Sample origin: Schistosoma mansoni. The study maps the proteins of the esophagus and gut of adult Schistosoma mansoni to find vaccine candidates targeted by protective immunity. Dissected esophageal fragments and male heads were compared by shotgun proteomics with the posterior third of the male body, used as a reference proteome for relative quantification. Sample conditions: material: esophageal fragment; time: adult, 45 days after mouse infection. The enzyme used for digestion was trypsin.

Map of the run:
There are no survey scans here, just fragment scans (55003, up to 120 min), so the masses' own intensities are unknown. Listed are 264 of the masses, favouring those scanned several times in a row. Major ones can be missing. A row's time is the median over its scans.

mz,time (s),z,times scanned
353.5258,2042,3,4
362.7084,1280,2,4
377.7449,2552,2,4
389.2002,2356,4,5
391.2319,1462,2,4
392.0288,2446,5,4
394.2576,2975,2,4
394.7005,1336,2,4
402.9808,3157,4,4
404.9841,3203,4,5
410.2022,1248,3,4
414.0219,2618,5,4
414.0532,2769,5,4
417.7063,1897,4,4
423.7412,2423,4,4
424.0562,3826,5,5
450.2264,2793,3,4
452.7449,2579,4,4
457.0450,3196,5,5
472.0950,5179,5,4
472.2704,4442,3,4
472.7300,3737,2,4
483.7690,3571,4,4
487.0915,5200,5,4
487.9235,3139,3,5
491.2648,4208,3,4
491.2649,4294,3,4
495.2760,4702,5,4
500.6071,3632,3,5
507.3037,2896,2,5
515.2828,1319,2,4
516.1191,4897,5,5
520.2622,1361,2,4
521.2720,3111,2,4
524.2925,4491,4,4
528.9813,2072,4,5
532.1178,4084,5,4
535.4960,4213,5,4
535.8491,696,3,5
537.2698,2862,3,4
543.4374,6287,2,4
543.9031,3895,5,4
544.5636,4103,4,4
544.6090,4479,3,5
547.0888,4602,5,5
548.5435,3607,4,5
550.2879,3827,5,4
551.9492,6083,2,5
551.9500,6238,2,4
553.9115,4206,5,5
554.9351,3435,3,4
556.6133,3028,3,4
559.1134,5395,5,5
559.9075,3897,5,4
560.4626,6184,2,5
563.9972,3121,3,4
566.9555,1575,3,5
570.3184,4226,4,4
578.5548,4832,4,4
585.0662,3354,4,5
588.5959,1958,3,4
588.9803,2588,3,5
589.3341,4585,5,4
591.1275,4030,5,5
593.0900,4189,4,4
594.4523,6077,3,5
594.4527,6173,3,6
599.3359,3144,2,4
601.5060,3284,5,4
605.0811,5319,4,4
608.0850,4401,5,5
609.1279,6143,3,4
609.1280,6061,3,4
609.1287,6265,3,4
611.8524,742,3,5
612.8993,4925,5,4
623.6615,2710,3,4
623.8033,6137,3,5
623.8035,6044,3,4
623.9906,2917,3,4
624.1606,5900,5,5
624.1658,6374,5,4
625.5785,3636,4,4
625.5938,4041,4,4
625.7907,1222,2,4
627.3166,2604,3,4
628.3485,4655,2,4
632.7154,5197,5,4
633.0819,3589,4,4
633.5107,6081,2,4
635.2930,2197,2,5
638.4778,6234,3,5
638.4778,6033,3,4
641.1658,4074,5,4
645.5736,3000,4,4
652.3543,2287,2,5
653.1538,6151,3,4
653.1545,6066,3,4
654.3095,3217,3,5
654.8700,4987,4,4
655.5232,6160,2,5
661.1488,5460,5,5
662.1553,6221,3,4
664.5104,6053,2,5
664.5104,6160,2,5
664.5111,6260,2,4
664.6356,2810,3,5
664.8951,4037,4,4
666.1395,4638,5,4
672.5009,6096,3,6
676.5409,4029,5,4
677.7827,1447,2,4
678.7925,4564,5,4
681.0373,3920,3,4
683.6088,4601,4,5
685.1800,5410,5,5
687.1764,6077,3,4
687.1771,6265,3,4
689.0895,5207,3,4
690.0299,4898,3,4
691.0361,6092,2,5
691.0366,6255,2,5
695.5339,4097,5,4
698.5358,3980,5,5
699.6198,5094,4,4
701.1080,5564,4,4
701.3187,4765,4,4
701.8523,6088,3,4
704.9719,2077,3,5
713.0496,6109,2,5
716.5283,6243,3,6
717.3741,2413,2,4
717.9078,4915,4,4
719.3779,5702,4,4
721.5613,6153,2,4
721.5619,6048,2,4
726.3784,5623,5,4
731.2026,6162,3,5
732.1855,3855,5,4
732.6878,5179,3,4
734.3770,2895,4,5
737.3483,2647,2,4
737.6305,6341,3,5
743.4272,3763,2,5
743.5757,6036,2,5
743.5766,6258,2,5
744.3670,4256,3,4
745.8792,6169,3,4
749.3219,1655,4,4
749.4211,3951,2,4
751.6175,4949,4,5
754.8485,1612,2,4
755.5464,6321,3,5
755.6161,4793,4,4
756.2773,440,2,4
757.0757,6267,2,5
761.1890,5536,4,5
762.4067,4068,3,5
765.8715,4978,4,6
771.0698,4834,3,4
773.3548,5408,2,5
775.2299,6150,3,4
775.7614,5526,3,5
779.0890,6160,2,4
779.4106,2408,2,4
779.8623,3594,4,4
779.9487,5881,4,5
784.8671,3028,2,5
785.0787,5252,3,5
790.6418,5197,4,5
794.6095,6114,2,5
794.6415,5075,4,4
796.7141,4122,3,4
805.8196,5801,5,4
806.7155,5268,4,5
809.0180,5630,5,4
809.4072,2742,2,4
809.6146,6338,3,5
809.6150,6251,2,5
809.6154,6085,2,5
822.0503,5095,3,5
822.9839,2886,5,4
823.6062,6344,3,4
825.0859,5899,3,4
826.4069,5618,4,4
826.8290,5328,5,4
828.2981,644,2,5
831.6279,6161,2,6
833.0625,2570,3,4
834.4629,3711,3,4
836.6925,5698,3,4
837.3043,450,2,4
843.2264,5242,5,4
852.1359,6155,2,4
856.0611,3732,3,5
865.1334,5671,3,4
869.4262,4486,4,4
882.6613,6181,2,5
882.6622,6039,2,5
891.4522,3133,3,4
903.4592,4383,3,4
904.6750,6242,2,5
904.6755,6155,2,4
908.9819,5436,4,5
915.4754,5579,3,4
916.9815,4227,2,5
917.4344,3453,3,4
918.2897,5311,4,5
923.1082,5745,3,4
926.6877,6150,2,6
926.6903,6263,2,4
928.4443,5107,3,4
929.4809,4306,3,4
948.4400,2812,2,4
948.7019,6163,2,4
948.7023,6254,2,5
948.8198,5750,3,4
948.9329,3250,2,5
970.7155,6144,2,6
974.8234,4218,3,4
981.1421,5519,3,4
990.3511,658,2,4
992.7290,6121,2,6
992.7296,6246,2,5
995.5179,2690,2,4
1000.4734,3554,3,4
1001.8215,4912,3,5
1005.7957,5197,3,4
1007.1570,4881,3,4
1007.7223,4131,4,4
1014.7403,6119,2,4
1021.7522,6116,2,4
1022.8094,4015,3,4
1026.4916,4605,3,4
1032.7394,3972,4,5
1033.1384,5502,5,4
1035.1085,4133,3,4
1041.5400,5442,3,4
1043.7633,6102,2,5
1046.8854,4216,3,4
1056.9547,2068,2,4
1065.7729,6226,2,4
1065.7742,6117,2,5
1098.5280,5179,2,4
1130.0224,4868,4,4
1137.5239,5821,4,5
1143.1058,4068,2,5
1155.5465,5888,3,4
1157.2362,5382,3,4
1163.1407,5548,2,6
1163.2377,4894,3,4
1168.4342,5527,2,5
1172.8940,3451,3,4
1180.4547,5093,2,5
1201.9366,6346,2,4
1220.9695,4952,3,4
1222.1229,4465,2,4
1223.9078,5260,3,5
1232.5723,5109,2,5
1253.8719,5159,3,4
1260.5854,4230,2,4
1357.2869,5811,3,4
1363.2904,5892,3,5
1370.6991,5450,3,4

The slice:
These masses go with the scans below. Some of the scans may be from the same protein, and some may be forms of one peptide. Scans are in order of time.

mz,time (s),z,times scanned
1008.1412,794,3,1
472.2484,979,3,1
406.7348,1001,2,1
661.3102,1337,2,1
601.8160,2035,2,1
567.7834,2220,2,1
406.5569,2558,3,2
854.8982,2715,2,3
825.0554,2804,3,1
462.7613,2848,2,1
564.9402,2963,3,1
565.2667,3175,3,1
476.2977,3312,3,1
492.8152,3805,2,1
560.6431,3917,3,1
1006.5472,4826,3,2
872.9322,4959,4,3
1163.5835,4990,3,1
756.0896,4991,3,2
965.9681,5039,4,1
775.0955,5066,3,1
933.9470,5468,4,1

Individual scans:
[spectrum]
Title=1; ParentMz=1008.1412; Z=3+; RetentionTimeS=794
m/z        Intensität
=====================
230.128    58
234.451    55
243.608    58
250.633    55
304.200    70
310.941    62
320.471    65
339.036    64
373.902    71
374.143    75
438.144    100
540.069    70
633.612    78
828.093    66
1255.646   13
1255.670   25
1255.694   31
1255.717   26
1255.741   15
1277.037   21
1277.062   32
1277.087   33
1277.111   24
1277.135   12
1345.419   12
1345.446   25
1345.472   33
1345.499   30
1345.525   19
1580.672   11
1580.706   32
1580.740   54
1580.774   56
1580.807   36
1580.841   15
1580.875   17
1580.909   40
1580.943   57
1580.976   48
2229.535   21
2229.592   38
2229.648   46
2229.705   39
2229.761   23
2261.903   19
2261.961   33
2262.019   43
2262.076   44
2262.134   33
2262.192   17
Hits: no confident match

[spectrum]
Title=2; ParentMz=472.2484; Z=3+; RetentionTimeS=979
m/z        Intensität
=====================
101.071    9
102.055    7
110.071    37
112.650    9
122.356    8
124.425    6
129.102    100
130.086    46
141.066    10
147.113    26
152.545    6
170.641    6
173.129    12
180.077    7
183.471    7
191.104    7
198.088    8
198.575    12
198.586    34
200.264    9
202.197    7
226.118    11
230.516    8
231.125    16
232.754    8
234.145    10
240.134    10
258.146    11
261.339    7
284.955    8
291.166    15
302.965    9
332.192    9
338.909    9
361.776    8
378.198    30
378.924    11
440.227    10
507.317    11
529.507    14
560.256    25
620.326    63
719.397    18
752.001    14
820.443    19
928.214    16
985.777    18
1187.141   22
Hits:
#1 QSNKHTVELSGSK (very strong, 99%)
From: Arginase (Q6WVP6)
Marked peaks: 147.11 (y1), 234.15 (y2), 291.17 (y3), 378.20 (y4), 620.33 (y6), 719.40 (y7), 820.44 (y8), 129.10 (y1-18), 130.09 (y1-17), 198.09 (b2-18), 440.23 (b4-18), 101.07 (a1), 240.13 (int(LSG-18)), 258.15 (int(LSG)), 102.06 (Imm-E), 110.07 (Imm-H)

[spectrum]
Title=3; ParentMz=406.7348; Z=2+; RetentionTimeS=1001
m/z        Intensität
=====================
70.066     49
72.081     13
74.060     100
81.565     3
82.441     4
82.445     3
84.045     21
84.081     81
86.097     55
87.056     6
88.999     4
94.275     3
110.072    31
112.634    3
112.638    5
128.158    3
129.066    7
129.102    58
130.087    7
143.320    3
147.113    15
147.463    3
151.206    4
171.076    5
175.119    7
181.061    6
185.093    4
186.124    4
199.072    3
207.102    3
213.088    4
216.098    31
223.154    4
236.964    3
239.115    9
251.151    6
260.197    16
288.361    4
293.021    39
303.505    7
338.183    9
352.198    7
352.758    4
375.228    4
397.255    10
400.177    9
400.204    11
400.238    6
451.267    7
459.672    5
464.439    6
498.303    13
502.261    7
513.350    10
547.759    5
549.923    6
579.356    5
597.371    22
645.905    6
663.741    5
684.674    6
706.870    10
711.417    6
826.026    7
Hits:
#1 TNVTHLK (very strong, 99%)
From: Twik family of potassium channels-related (A0A5K4EC53)
Marked peaks: 147.11 (y1), 260.20 (y2), 397.26 (y3), 498.30 (y4), 597.37 (y5), 711.42 (y6), 216.10 (b2), 129.10 (y1-18), 130.09 (y1-17), 579.36 (y5-18), 199.07 (b2-17), 74.06 (a1), 338.18 (int(VTH)), 352.20 (int(THL)), 451.27 (int(VTHL)), 72.08 (Imm-V), 84.08 (Imm-K-17), 86.10 (Imm-L/I), 87.06 (Imm-N), 110.07 (Imm-H)

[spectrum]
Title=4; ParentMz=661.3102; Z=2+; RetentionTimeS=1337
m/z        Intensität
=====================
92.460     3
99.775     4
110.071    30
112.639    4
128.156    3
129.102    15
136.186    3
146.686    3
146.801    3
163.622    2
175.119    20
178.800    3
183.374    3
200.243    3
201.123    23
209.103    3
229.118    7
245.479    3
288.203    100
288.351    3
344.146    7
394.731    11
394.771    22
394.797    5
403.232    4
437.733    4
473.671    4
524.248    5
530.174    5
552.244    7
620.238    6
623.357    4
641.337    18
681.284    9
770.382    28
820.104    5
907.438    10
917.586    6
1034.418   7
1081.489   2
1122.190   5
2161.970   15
Hits:
#1 DLDAHETHDIR (very strong, 99%)
From: Arginase (Q6WVP6)
Marked peaks: 175.12 (y1), 288.20 (y2), 403.23 (y3), 641.34 (y5), 770.38 (y6), 907.44 (y7), 229.12 (b2), 344.15 (b3), 552.24 (b5), 681.28 (b6), 1034.42 (b9), 201.12 (a2), 524.25 (a5), 209.10 (int(AH)), 110.07 (Imm-H)

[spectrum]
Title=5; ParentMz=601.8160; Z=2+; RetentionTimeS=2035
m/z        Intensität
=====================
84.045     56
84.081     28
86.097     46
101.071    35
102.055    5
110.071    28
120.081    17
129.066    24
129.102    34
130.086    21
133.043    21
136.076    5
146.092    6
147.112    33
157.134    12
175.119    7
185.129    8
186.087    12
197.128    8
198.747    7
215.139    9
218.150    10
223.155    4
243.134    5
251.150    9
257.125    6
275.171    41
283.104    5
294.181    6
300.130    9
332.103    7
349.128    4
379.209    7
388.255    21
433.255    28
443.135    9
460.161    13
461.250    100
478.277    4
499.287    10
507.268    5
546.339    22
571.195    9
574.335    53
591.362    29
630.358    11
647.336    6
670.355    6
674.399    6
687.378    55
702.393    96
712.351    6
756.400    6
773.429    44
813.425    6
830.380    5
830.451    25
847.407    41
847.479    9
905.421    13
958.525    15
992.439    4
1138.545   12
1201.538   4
Hits:
#1 ALIEEGGTDVAK (strong, 90%)
From: J domain-containing protein (A0A5K4FCI7)
Marked peaks: 147.11 (y1), 218.15 (y2), 647.34 (y7), 905.42 (y9), 185.13 (b2), 129.10 (y1-18), 130.09 (y1-17), 157.13 (a2), 84.05 (Imm-E-18), 84.08 (Imm-K-17), 86.10 (Imm-L/I), 102.06 (Imm-E)

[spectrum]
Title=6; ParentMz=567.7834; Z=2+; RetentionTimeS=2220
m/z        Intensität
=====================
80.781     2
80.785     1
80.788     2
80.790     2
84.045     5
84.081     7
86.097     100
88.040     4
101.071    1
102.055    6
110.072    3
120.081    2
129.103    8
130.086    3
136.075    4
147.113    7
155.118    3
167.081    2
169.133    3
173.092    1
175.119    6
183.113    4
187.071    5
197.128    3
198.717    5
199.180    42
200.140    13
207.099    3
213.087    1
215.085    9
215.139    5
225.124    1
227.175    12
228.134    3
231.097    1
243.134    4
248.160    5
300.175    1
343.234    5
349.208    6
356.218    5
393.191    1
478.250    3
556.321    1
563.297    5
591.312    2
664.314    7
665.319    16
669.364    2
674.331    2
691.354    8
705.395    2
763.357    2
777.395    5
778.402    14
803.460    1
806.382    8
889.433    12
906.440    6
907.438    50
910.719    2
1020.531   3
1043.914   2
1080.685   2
Hits:
#1 NLTDQGIMSR (very strong, 99%)
From: Arginase (Q6WVP6)
Marked peaks: 175.12 (y1), 393.19 (y3), 563.30 (y5), 691.35 (y6), 806.38 (y7), 907.44 (y8), 228.13 (b2), 674.33 (y6-17), 200.14 (a2), 197.13 (int(LT-18)), 215.14 (int(LT)), 84.05 (Imm-Q-17), 86.10 (Imm-L/I), 88.04 (Imm-D), 101.07 (Imm-Q)
Likely co-fragmented peptide: IIELGEETTK (2+, m/z 566.81): 147.11 (y1), 227.18 (b2), 248.16 (y2), 349.21 (y3), 356.22 (b3), 478.25 (y4), 664.31 (y6), 777.40 (y7), 906.44 (y8)

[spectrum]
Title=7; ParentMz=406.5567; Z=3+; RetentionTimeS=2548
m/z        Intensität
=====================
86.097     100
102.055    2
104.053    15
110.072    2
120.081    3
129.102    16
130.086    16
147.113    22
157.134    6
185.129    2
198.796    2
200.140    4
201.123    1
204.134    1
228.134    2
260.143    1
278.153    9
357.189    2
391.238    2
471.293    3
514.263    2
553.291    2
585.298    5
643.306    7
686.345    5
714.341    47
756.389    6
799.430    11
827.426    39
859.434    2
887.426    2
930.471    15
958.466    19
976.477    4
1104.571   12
Hits:
#1 IAERVEELMK (very strong, 99%)
From: Arginase (Q6WVP6)
Marked peaks: 147.11 (y1), 278.15 (y2), 391.24 (y3), 1104.57 (y9), 185.13 (b2), 827.43 (b7), 129.10 (y1-18), 130.09 (y1-17), 260.14 (y2-18), 157.13 (a2), 799.43 (a7), 357.19 (int(AER)), 514.26 (int(ERVE)), 86.10 (Imm-L/I), 102.06 (Imm-E), 104.05 (Imm-M)

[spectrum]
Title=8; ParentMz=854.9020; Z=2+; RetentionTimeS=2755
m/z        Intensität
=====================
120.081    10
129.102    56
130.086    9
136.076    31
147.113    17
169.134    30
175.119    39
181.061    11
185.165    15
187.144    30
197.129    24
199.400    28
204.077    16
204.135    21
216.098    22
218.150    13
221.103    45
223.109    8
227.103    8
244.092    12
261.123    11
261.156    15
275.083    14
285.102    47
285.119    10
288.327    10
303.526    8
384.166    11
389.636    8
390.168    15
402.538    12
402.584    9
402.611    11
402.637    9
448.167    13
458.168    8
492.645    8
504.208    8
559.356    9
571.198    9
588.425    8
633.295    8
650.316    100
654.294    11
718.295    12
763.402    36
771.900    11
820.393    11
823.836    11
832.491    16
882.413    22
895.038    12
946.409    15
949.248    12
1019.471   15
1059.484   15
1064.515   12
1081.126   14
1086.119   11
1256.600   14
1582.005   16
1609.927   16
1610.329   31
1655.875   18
Hits:
#1 M(+15.99)HYNGVLDLPYENK (very strong, 99%)
From: Conserved plasma membrane protein (A0A5K4F9X3)
Marked peaks: 147.11 (y1), 261.16 (y2), 650.32 (y5), 763.40 (y6), 285.10 (b2), 448.17 (b3), 718.30 (b6), 946.41 (b8), 1059.48 (b9), 129.10 (y1-18), 130.09 (y1-17), 633.30 (y5-17), 221.10 (b2-64), 384.17 (b3-64), 882.41 (b8-64), 390.17 (int(PYE)), 504.21 (int(PYEN)), 136.08 (Imm-Y)

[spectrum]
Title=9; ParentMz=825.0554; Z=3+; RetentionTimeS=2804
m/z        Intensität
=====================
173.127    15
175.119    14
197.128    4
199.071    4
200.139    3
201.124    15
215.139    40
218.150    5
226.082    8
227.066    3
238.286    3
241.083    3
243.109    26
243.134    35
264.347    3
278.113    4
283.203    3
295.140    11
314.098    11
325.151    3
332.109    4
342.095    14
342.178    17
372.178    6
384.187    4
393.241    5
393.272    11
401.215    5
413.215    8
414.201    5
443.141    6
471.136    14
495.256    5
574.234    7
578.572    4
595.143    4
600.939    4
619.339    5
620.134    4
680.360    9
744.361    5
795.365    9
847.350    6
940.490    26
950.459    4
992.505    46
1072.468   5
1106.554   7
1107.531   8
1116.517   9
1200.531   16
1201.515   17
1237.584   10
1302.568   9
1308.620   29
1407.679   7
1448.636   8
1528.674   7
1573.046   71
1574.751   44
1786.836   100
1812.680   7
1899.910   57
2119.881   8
Hits:
#1 LEESDIPDFDRSEPVGTGQPER (strong, 90%)
From: J domain-containing protein (A0A5K4FCI7)
Marked peaks: 175.12 (y1), 401.22 (y3), 744.36 (y7), 940.49 (y9), 1574.75 (y14), 1899.91 (y17), 950.46 (y17(2+)), 243.13 (b2), 372.18 (b3), 574.23 (b5), 1786.84 (b16), 384.19 (y3-17), 413.22 (y8-18(2+)), 215.14 (a2), 197.13 (int(PV)), 314.10 (int(ESD-18)), 332.11 (int(ESD))

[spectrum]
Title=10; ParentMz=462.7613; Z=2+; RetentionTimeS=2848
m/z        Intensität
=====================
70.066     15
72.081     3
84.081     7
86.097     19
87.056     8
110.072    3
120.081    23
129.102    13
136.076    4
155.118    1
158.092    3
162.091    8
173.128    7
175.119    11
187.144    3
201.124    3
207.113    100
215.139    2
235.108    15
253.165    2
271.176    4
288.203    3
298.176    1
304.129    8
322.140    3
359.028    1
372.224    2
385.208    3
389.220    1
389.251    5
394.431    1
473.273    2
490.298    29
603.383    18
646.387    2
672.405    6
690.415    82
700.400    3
Hits:
#1 SFSLTTLR (very strong, 99%)
From: Arginase (Q6WVP6)
Marked peaks: 175.12 (y1), 288.20 (y2), 389.25 (y3), 490.30 (y4), 603.38 (y5), 690.42 (y6), 235.11 (b2), 322.14 (b3), 158.09 (y1-17), 271.18 (y2-17), 372.22 (y3-17), 473.27 (y4-17), 672.41 (y6-18), 304.13 (b3-18), 207.11 (a2), 173.13 (int(SL-28)), 187.14 (int(LT-28)), 201.12 (int(SL)), 215.14 (int(LT)), 86.10 (Imm-L/I), 120.08 (Imm-F)

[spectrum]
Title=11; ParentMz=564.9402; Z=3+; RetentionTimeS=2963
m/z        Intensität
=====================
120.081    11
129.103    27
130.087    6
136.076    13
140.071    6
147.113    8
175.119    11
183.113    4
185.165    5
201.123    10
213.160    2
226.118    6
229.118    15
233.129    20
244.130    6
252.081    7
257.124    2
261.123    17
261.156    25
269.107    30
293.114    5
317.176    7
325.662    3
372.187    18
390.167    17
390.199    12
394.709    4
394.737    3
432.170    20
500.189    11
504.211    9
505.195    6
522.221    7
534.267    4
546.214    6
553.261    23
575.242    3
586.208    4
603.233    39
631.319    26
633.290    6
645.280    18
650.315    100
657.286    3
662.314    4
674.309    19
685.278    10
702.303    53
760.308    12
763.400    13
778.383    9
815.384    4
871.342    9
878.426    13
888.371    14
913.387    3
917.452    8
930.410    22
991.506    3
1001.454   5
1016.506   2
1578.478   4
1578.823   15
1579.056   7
Against scan 8, the neutral mass is about 15.99 Da lighter. Recurring here: that scan's y1, y2, y5 and y6. Moved by the same mass: that scan's b2 to 269.11, b3 to 432.17, b6 to 702.30, b8 to 930.41.
Hits:
#1 MHYNGVLDLPYENK (very strong, 99%)
From: Conserved plasma membrane protein (A0A5K4F9X3)
Marked peaks: 147.11 (y1), 261.16 (y2), 390.20 (y3), 553.26 (y4), 650.32 (y5), 325.66 (y5(2+)), 763.40 (y6), 878.43 (y7), 991.51 (y8), 631.32 (y11(2+)), 269.11 (b2), 432.17 (b3), 546.21 (b4), 603.23 (b5), 702.30 (b6), 815.38 (b7), 930.41 (b8), 129.10 (y1-18), 130.09 (y1-17), 244.13 (y2-17), 372.19 (y3-18), 633.29 (y5-17), 586.21 (b5-17), 293.11 (b5-18(2+)), 685.28 (b6-17), 913.39 (b8-17), 575.24 (a5), 674.31 (a6), 185.17 (int(VL-28)), 201.12 (int(LD-28)), 213.16 (int(VL)), 229.12 (int(LD)), 233.13 (int(PY-28)), 261.12 (int(PY)), 390.17 (int(PYE)), 504.21 (int(PYEN)), 136.08 (Imm-Y)
Likely co-fragmented peptide: SSDSSQVIQDFC(+57.02)YR (3+, m/z 564.58): 175.12 (y1), 645.28 (y4), 760.31 (y5), 888.37 (y6), 1001.45 (y7)

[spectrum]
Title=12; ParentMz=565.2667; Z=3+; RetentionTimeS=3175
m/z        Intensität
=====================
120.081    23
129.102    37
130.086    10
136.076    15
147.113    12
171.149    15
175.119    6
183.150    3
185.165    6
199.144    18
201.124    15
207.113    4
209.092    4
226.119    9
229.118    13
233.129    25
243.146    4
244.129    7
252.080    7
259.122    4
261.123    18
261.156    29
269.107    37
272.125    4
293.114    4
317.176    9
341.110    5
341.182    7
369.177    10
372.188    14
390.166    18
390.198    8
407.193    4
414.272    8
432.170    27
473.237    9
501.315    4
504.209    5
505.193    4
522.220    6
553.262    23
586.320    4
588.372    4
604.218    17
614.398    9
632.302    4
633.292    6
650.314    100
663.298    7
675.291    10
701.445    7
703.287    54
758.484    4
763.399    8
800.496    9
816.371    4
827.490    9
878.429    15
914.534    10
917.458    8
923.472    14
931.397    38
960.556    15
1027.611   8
Against scan 11, the neutral mass is about 0.98 Da heavier. Shared peaks include that scan's b3, y1, y2, y3, y4, y5, y6 and y7. Shifted by that mass: that scan's b5 to 604.22, b6 to 703.29, b7 to 816.37, b8 to 931.40.
Hits:
#1 MHYN(+0.98)GVLDLPYENK (strong, 95%)
From: Conserved plasma membrane protein (A0A5K4F9X3)
Marked peaks: 147.11 (y1), 261.16 (y2), 390.20 (y3), 553.26 (y4), 650.31 (y5), 763.40 (y6), 878.43 (y7), 269.11 (b2), 432.17 (b3), 604.22 (b5), 703.29 (b6), 816.37 (b7), 931.40 (b8), 129.10 (y1-18), 130.09 (y1-17), 243.15 (y2-18), 244.13 (y2-17), 372.19 (y3-18), 632.30 (y5-18), 633.29 (y5-17), 675.29 (a6), 201.12 (int(LD-28)), 229.12 (int(LD)), 233.13 (int(PY-28)), 261.12 (int(PY)), 272.13 (int(N(+0.98)GV)), 293.11 (int(YE)), 390.17 (int(PYE)), 504.21 (int(PYEN)), 136.08 (Imm-Y)

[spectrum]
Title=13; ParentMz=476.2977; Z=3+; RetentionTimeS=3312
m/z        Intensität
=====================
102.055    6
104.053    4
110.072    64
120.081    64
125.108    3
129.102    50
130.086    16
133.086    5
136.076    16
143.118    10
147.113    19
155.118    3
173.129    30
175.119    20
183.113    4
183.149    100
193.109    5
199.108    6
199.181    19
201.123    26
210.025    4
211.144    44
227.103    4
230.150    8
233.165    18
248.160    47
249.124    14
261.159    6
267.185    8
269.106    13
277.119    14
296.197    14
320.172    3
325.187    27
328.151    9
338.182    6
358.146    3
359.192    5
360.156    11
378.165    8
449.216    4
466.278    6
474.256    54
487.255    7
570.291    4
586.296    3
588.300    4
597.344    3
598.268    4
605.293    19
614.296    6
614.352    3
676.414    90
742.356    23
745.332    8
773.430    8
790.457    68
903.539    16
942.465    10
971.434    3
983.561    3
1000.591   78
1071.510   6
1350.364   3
Hits:
#1 LSIIPLNPIYKR (strong, 95%)
From: Calcium-binding protein, putative (G4LZ30)
Marked peaks: 175.12 (y1), 466.28 (y3), 676.41 (y5), 790.46 (y6), 903.54 (y7), 1000.59 (y8), 201.12 (b2), 773.43 (y6-17), 983.56 (y8-17), 183.11 (b2-18), 296.20 (b3-18), 173.13 (a2), 325.19 (int(PLN)), 136.08 (Imm-Y)

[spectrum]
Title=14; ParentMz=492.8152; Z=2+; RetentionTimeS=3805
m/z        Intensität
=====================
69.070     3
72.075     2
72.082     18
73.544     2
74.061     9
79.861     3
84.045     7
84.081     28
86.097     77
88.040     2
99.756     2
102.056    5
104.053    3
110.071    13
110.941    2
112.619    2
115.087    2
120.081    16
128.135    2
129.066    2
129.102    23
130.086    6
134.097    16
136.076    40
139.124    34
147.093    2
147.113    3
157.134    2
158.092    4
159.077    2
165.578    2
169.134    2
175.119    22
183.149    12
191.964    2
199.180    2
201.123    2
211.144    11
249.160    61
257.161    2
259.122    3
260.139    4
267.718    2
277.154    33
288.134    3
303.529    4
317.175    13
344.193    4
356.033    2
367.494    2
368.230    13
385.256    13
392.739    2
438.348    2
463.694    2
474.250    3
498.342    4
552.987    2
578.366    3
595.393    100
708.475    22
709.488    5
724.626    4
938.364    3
Hits:
#1 YLLPLPIR (very strong, 99%)
From: Calcium-binding protein, putative (G4LZ30)
Marked peaks: 175.12 (y1), 385.26 (y3), 498.34 (y4), 595.39 (y5), 708.48 (y6), 277.15 (b2), 158.09 (y1-17), 368.23 (y3-17), 578.37 (y5-17), 249.16 (a2), 183.15 (int(LP-28)), 211.14 (int(LP)), 86.10 (Imm-L/I), 136.08 (Imm-Y)

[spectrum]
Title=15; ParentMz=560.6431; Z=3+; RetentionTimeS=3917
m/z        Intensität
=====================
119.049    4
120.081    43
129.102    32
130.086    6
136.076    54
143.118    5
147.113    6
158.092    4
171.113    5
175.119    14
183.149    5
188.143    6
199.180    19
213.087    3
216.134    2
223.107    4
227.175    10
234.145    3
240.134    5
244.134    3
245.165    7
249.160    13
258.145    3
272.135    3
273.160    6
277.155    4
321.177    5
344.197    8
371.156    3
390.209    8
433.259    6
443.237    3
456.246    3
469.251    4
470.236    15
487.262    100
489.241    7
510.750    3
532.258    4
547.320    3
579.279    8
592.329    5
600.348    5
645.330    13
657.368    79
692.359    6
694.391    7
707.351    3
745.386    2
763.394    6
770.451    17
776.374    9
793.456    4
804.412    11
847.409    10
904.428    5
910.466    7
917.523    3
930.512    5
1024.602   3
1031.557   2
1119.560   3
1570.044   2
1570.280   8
Hits:
#1 LLYTSANFLGIPTNR (very strong, 99%)
From: Arginase (Q6WVP6)
Marked peaks: 175.12 (y1), 390.21 (y3), 487.26 (y4), 244.13 (y4(2+)), 600.35 (y5), 657.37 (y6), 770.45 (y7), 917.52 (y8), 1031.56 (y9), 227.18 (b2), 763.39 (b7), 910.47 (b8), 158.09 (y1-17), 272.14 (y2-17), 469.25 (y4-18), 470.24 (y4-17), 745.39 (b7-18), 199.18 (a2), 143.12 (int(LG-28)), 171.11 (int(LG)), 249.16 (int(LY-28)), 277.16 (int(LY)), 120.08 (Imm-F), 136.08 (Imm-Y)

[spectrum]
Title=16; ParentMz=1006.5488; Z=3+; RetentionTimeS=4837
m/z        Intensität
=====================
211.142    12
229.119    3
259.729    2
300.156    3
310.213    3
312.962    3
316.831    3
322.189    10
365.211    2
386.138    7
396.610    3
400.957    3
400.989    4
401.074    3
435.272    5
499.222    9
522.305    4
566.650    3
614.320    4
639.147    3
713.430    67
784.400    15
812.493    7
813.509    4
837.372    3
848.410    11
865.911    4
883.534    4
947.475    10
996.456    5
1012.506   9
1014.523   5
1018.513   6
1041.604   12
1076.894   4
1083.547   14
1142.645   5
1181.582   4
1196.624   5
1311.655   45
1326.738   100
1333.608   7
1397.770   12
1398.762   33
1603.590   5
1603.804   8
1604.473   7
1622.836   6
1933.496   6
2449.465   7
Hits:
#1 AIHLSFDIDALDPLVAPSTGTAVPGGLTLR (very strong, 99%)
From: Arginase (Q6WVP6)
Marked peaks: 713.43 (y7), 812.49 (y8), 883.53 (y9), 1041.60 (y11), 1142.65 (y12), 1326.74 (y14), 1397.77 (y15), 322.19 (b3), 435.27 (b4), 522.31 (b5), 784.40 (b7), 1012.51 (b9), 1083.55 (b10), 1196.62 (b11), 1311.66 (b12), 211.14 (int(PL)), 229.12 (int(DI)), 300.16 (int(IDA)), 310.21 (int(PLV))

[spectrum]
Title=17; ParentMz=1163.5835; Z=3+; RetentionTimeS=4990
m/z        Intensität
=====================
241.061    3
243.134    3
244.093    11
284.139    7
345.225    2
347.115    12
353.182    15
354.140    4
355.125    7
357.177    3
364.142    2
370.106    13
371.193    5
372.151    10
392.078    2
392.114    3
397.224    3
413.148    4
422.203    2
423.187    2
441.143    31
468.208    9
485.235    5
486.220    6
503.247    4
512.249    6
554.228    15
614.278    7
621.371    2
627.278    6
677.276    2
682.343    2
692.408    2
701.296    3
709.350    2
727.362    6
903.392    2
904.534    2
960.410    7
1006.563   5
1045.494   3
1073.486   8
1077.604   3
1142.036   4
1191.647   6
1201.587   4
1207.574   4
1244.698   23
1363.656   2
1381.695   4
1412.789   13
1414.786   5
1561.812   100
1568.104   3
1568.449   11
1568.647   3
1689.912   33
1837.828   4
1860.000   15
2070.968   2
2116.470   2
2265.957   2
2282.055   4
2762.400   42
Hits:
#1 ELQDQIPWLDDFEGIKPC(+57.02)LNASNIAYIGLR (strong, 90%)
From: Arginase (Q6WVP6)
Marked peaks: 345.23 (y3), 621.37 (y5), 692.41 (y6), 1006.56 (y9), 1077.60 (y10), 1191.65 (y11), 1561.81 (y14), 1689.91 (y15), 1860.00 (y17), 2762.40 (y24), 1381.70 (y24(2+)), 243.13 (b2), 371.19 (b3), 486.22 (b4), 614.28 (b5), 727.36 (b6), 353.18 (b3-18), 468.21 (b4-18), 709.35 (b6-18), 244.09 (int(QD)), 284.14 (int(PW)), 357.18 (int(LQD)), 372.15 (int(QDQ)), 397.22 (int(IPW)), 485.24 (int(LQDQ)), 512.25 (int(PWLD)), 627.28 (int(PWLDD))

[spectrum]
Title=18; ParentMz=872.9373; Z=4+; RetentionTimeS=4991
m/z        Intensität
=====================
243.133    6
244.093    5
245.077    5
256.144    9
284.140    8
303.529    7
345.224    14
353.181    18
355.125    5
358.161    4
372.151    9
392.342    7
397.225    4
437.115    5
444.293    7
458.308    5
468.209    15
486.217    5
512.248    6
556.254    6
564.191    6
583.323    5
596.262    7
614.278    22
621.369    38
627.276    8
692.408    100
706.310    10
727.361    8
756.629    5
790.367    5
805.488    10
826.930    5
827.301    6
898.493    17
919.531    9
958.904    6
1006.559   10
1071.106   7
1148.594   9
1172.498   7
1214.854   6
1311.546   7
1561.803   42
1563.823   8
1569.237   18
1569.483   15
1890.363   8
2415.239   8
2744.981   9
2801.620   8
The same neutral mass as scan 17, in a different charge state and at about the same time. Shared peaks include scan 17's b4, b5, b6, y3, y5, y6, y9 and y14.
Hits:
#1 ELQDQIPWLDDFEGIKPC(+57.02)LNASNIAYIGLR (strong, 90%)
From: Arginase (Q6WVP6)
Marked peaks: 345.22 (y3), 458.31 (y4), 621.37 (y5), 692.41 (y6), 805.49 (y7), 919.53 (y8), 1006.56 (y9), 1561.80 (y14), 243.13 (b2), 486.22 (b4), 614.28 (b5), 727.36 (b6), 353.18 (b3-18), 468.21 (b4-18), 596.26 (b5-18), 244.09 (int(QD)), 256.14 (int(PW-28)), 284.14 (int(PW)), 372.15 (int(QDQ)), 397.23 (int(IPW)), 512.25 (int(PWLD)), 556.25 (int(PC(+57.02)LNA)), 627.28 (int(PWLDD))

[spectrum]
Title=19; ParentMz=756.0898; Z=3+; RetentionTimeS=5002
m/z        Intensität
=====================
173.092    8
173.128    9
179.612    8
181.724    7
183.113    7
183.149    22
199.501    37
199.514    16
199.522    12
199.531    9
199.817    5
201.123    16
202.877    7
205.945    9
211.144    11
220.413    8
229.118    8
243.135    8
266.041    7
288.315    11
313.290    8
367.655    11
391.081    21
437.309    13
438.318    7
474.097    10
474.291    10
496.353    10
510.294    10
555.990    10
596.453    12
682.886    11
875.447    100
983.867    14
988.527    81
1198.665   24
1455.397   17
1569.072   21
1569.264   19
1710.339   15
Hits:
#1 LSVVELAELNPLLGSQEDVLK (strong, 90%)
From: Arginase (Q6WVP6)
Marked peaks: 474.29 (y4), 875.45 (y8), 988.53 (y9), 1198.67 (y11), 201.12 (b2), 183.11 (b2-18), 510.29 (b5-18), 173.13 (a2)

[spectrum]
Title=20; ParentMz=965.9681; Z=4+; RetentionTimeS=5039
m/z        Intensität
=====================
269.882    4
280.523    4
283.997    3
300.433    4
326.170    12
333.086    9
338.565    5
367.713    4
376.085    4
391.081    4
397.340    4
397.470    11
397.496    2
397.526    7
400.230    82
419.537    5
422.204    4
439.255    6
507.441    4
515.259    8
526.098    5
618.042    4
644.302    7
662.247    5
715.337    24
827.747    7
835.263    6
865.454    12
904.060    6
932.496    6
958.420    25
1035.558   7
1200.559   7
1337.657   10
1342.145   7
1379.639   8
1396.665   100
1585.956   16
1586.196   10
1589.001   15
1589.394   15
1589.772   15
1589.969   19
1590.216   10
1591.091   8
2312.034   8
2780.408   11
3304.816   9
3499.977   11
Hits:
#1 KSNFFQLVAEDGIQLTDC(+57.02)GDIIPVELNEAEDPQR (strong, 90%)
From: Arginase (Q6WVP6)
Marked peaks: 400.23 (y3), 515.26 (y4), 644.30 (y5), 715.34 (y6), 958.42 (y8), 1200.56 (y10), 1396.67 (y12), 865.45 (b7), 1035.56 (b9), 1379.64 (y12-17), 326.17 (int(PVE)), 333.09 (int(DC(+57.02)G)), 439.26 (int(DIIP))

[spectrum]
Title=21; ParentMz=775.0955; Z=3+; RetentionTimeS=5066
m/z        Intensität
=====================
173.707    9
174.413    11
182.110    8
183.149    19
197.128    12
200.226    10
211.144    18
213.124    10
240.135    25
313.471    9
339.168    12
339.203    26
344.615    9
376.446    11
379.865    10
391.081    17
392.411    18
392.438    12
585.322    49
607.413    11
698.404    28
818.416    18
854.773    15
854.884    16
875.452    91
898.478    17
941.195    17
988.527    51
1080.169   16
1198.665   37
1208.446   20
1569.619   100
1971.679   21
Hits:
#1 (+57.02)-LSVVELAELNPLLGSQEDVLK (weak, 40%)
From: Arginase (Q6WVP6), if the peptide is right
Marked peaks: 818.42 (y7), 875.45 (y8), 988.53 (y9), 1198.67 (y11), 585.32 (b5), 698.40 (b6), 898.48 (b8), 240.14 (b2-18), 339.20 (b3-18), 183.15 (int(PL-28)), 211.14 (int(PL))

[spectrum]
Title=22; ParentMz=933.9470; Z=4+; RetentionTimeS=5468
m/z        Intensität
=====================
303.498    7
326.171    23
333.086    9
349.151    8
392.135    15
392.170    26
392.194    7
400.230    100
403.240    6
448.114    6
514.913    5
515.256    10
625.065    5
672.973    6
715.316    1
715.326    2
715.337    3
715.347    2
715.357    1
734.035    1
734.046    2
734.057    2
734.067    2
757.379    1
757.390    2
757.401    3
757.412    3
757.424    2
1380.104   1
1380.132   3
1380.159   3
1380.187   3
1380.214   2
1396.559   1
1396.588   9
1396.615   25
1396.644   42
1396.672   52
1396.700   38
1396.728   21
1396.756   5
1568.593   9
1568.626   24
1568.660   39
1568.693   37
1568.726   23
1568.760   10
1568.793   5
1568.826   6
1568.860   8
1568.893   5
Relative to scan 20, the neutral mass is about 128.08 Da lighter. Shared peaks include that scan's y3, y4, y6 and y12.
Hits:
#1 SNFFQLVAEDGIQLTDC(+57.02)GDIIPVELNEAEDPQR (weak, 60%)
From: Arginase (Q6WVP6), if the peptide is right
Marked peaks: 400.23 (y3), 515.26 (y4), 715.34 (y6), 1396.67 (y12), 349.15 (b3), 326.17 (int(PVE)), 333.09 (int(DC(+57.02)G)), 448.11 (int(DC(+57.02)GD))

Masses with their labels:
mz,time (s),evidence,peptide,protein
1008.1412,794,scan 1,unknown,-
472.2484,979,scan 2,QSNKHTVELSGSK,Arginase (Q6WVP6)
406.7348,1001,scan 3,TNVTHLK,Twik family of potassium channels-related (A0A5K4EC53)
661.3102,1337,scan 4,DLDAHETHDIR,Arginase (Q6WVP6)
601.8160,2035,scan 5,ALIEEGGTDVAK,J domain-containing protein (A0A5K4FCI7)
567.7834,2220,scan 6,NLTDQGIMSR,Arginase (Q6WVP6)
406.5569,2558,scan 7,IAERVEELMK,Arginase (Q6WVP6)
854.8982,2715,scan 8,M(+15.99)HYNGVLDLPYENK,Conserved plasma membrane protein (A0A5K4F9X3)
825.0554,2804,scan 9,LEESDIPDFDRSEPVGTGQPER,J domain-containing protein (A0A5K4FCI7)
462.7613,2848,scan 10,SFSLTTLR,Arginase (Q6WVP6)
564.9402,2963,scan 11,MHYNGVLDLPYENK,Conserved plasma membrane protein (A0A5K4F9X3)
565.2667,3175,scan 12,MHYN(+0.98)GVLDLPYENK,Conserved plasma membrane protein (A0A5K4F9X3)
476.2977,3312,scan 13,LSIIPLNPIYKR,"Calcium-binding protein, putative (G4LZ30)"
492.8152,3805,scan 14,YLLPLPIR,"Calcium-binding protein, putative (G4LZ30)"
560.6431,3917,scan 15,LLYTSANFLGIPTNR,Arginase (Q6WVP6)
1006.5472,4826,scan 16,AIHLSFDIDALDPLVAPSTGTAVPGGLTLR,Arginase (Q6WVP6)
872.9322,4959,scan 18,ELQDQIPWLDDFEGIKPC(+57.02)LNASNIAYIGLR,Arginase (Q6WVP6)
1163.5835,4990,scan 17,ELQDQIPWLDDFEGIKPC(+57.02)LNASNIAYIGLR,Arginase (Q6WVP6)
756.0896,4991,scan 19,LSVVELAELNPLLGSQEDVLK,Arginase (Q6WVP6)
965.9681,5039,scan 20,KSNFFQLVAEDGIQLTDC(+57.02)GDIIPVELNEAEDPQR,Arginase (Q6WVP6)
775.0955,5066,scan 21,(+57.02)-LSVVELAELNPLLGSQEDVLK (only a guess),"Arginase (Q6WVP6), if the peptide is right"
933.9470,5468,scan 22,SNFFQLVAEDGIQLTDC(+57.02)GDIIPVELNEAEDPQR (uncertain),"Arginase (Q6WVP6), if the peptide is right"

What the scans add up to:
- Scans 2, 4, 6, 7, 10, 15, 16, 17, 18, 19 and 20: 10 peptides of Arginase (Q6WVP6). These scans cover residues 19-33, 49-82, 90-120, 181-221, 256-285, 300-320 and 347-356 of its 364 residues. Scans 21 and 22 may belong here too.
- Scans 5 and 9: 2 peptides of J domain-containing protein (A0A5K4FCI7). These scans cover residues 635-646 and 864-885 of its 2737 residues.
- Scans 13 and 14: 2 peptides of Calcium-binding protein, putative (G4LZ30). These scans cover residues 248-255 and 285-296 of its 503 residues.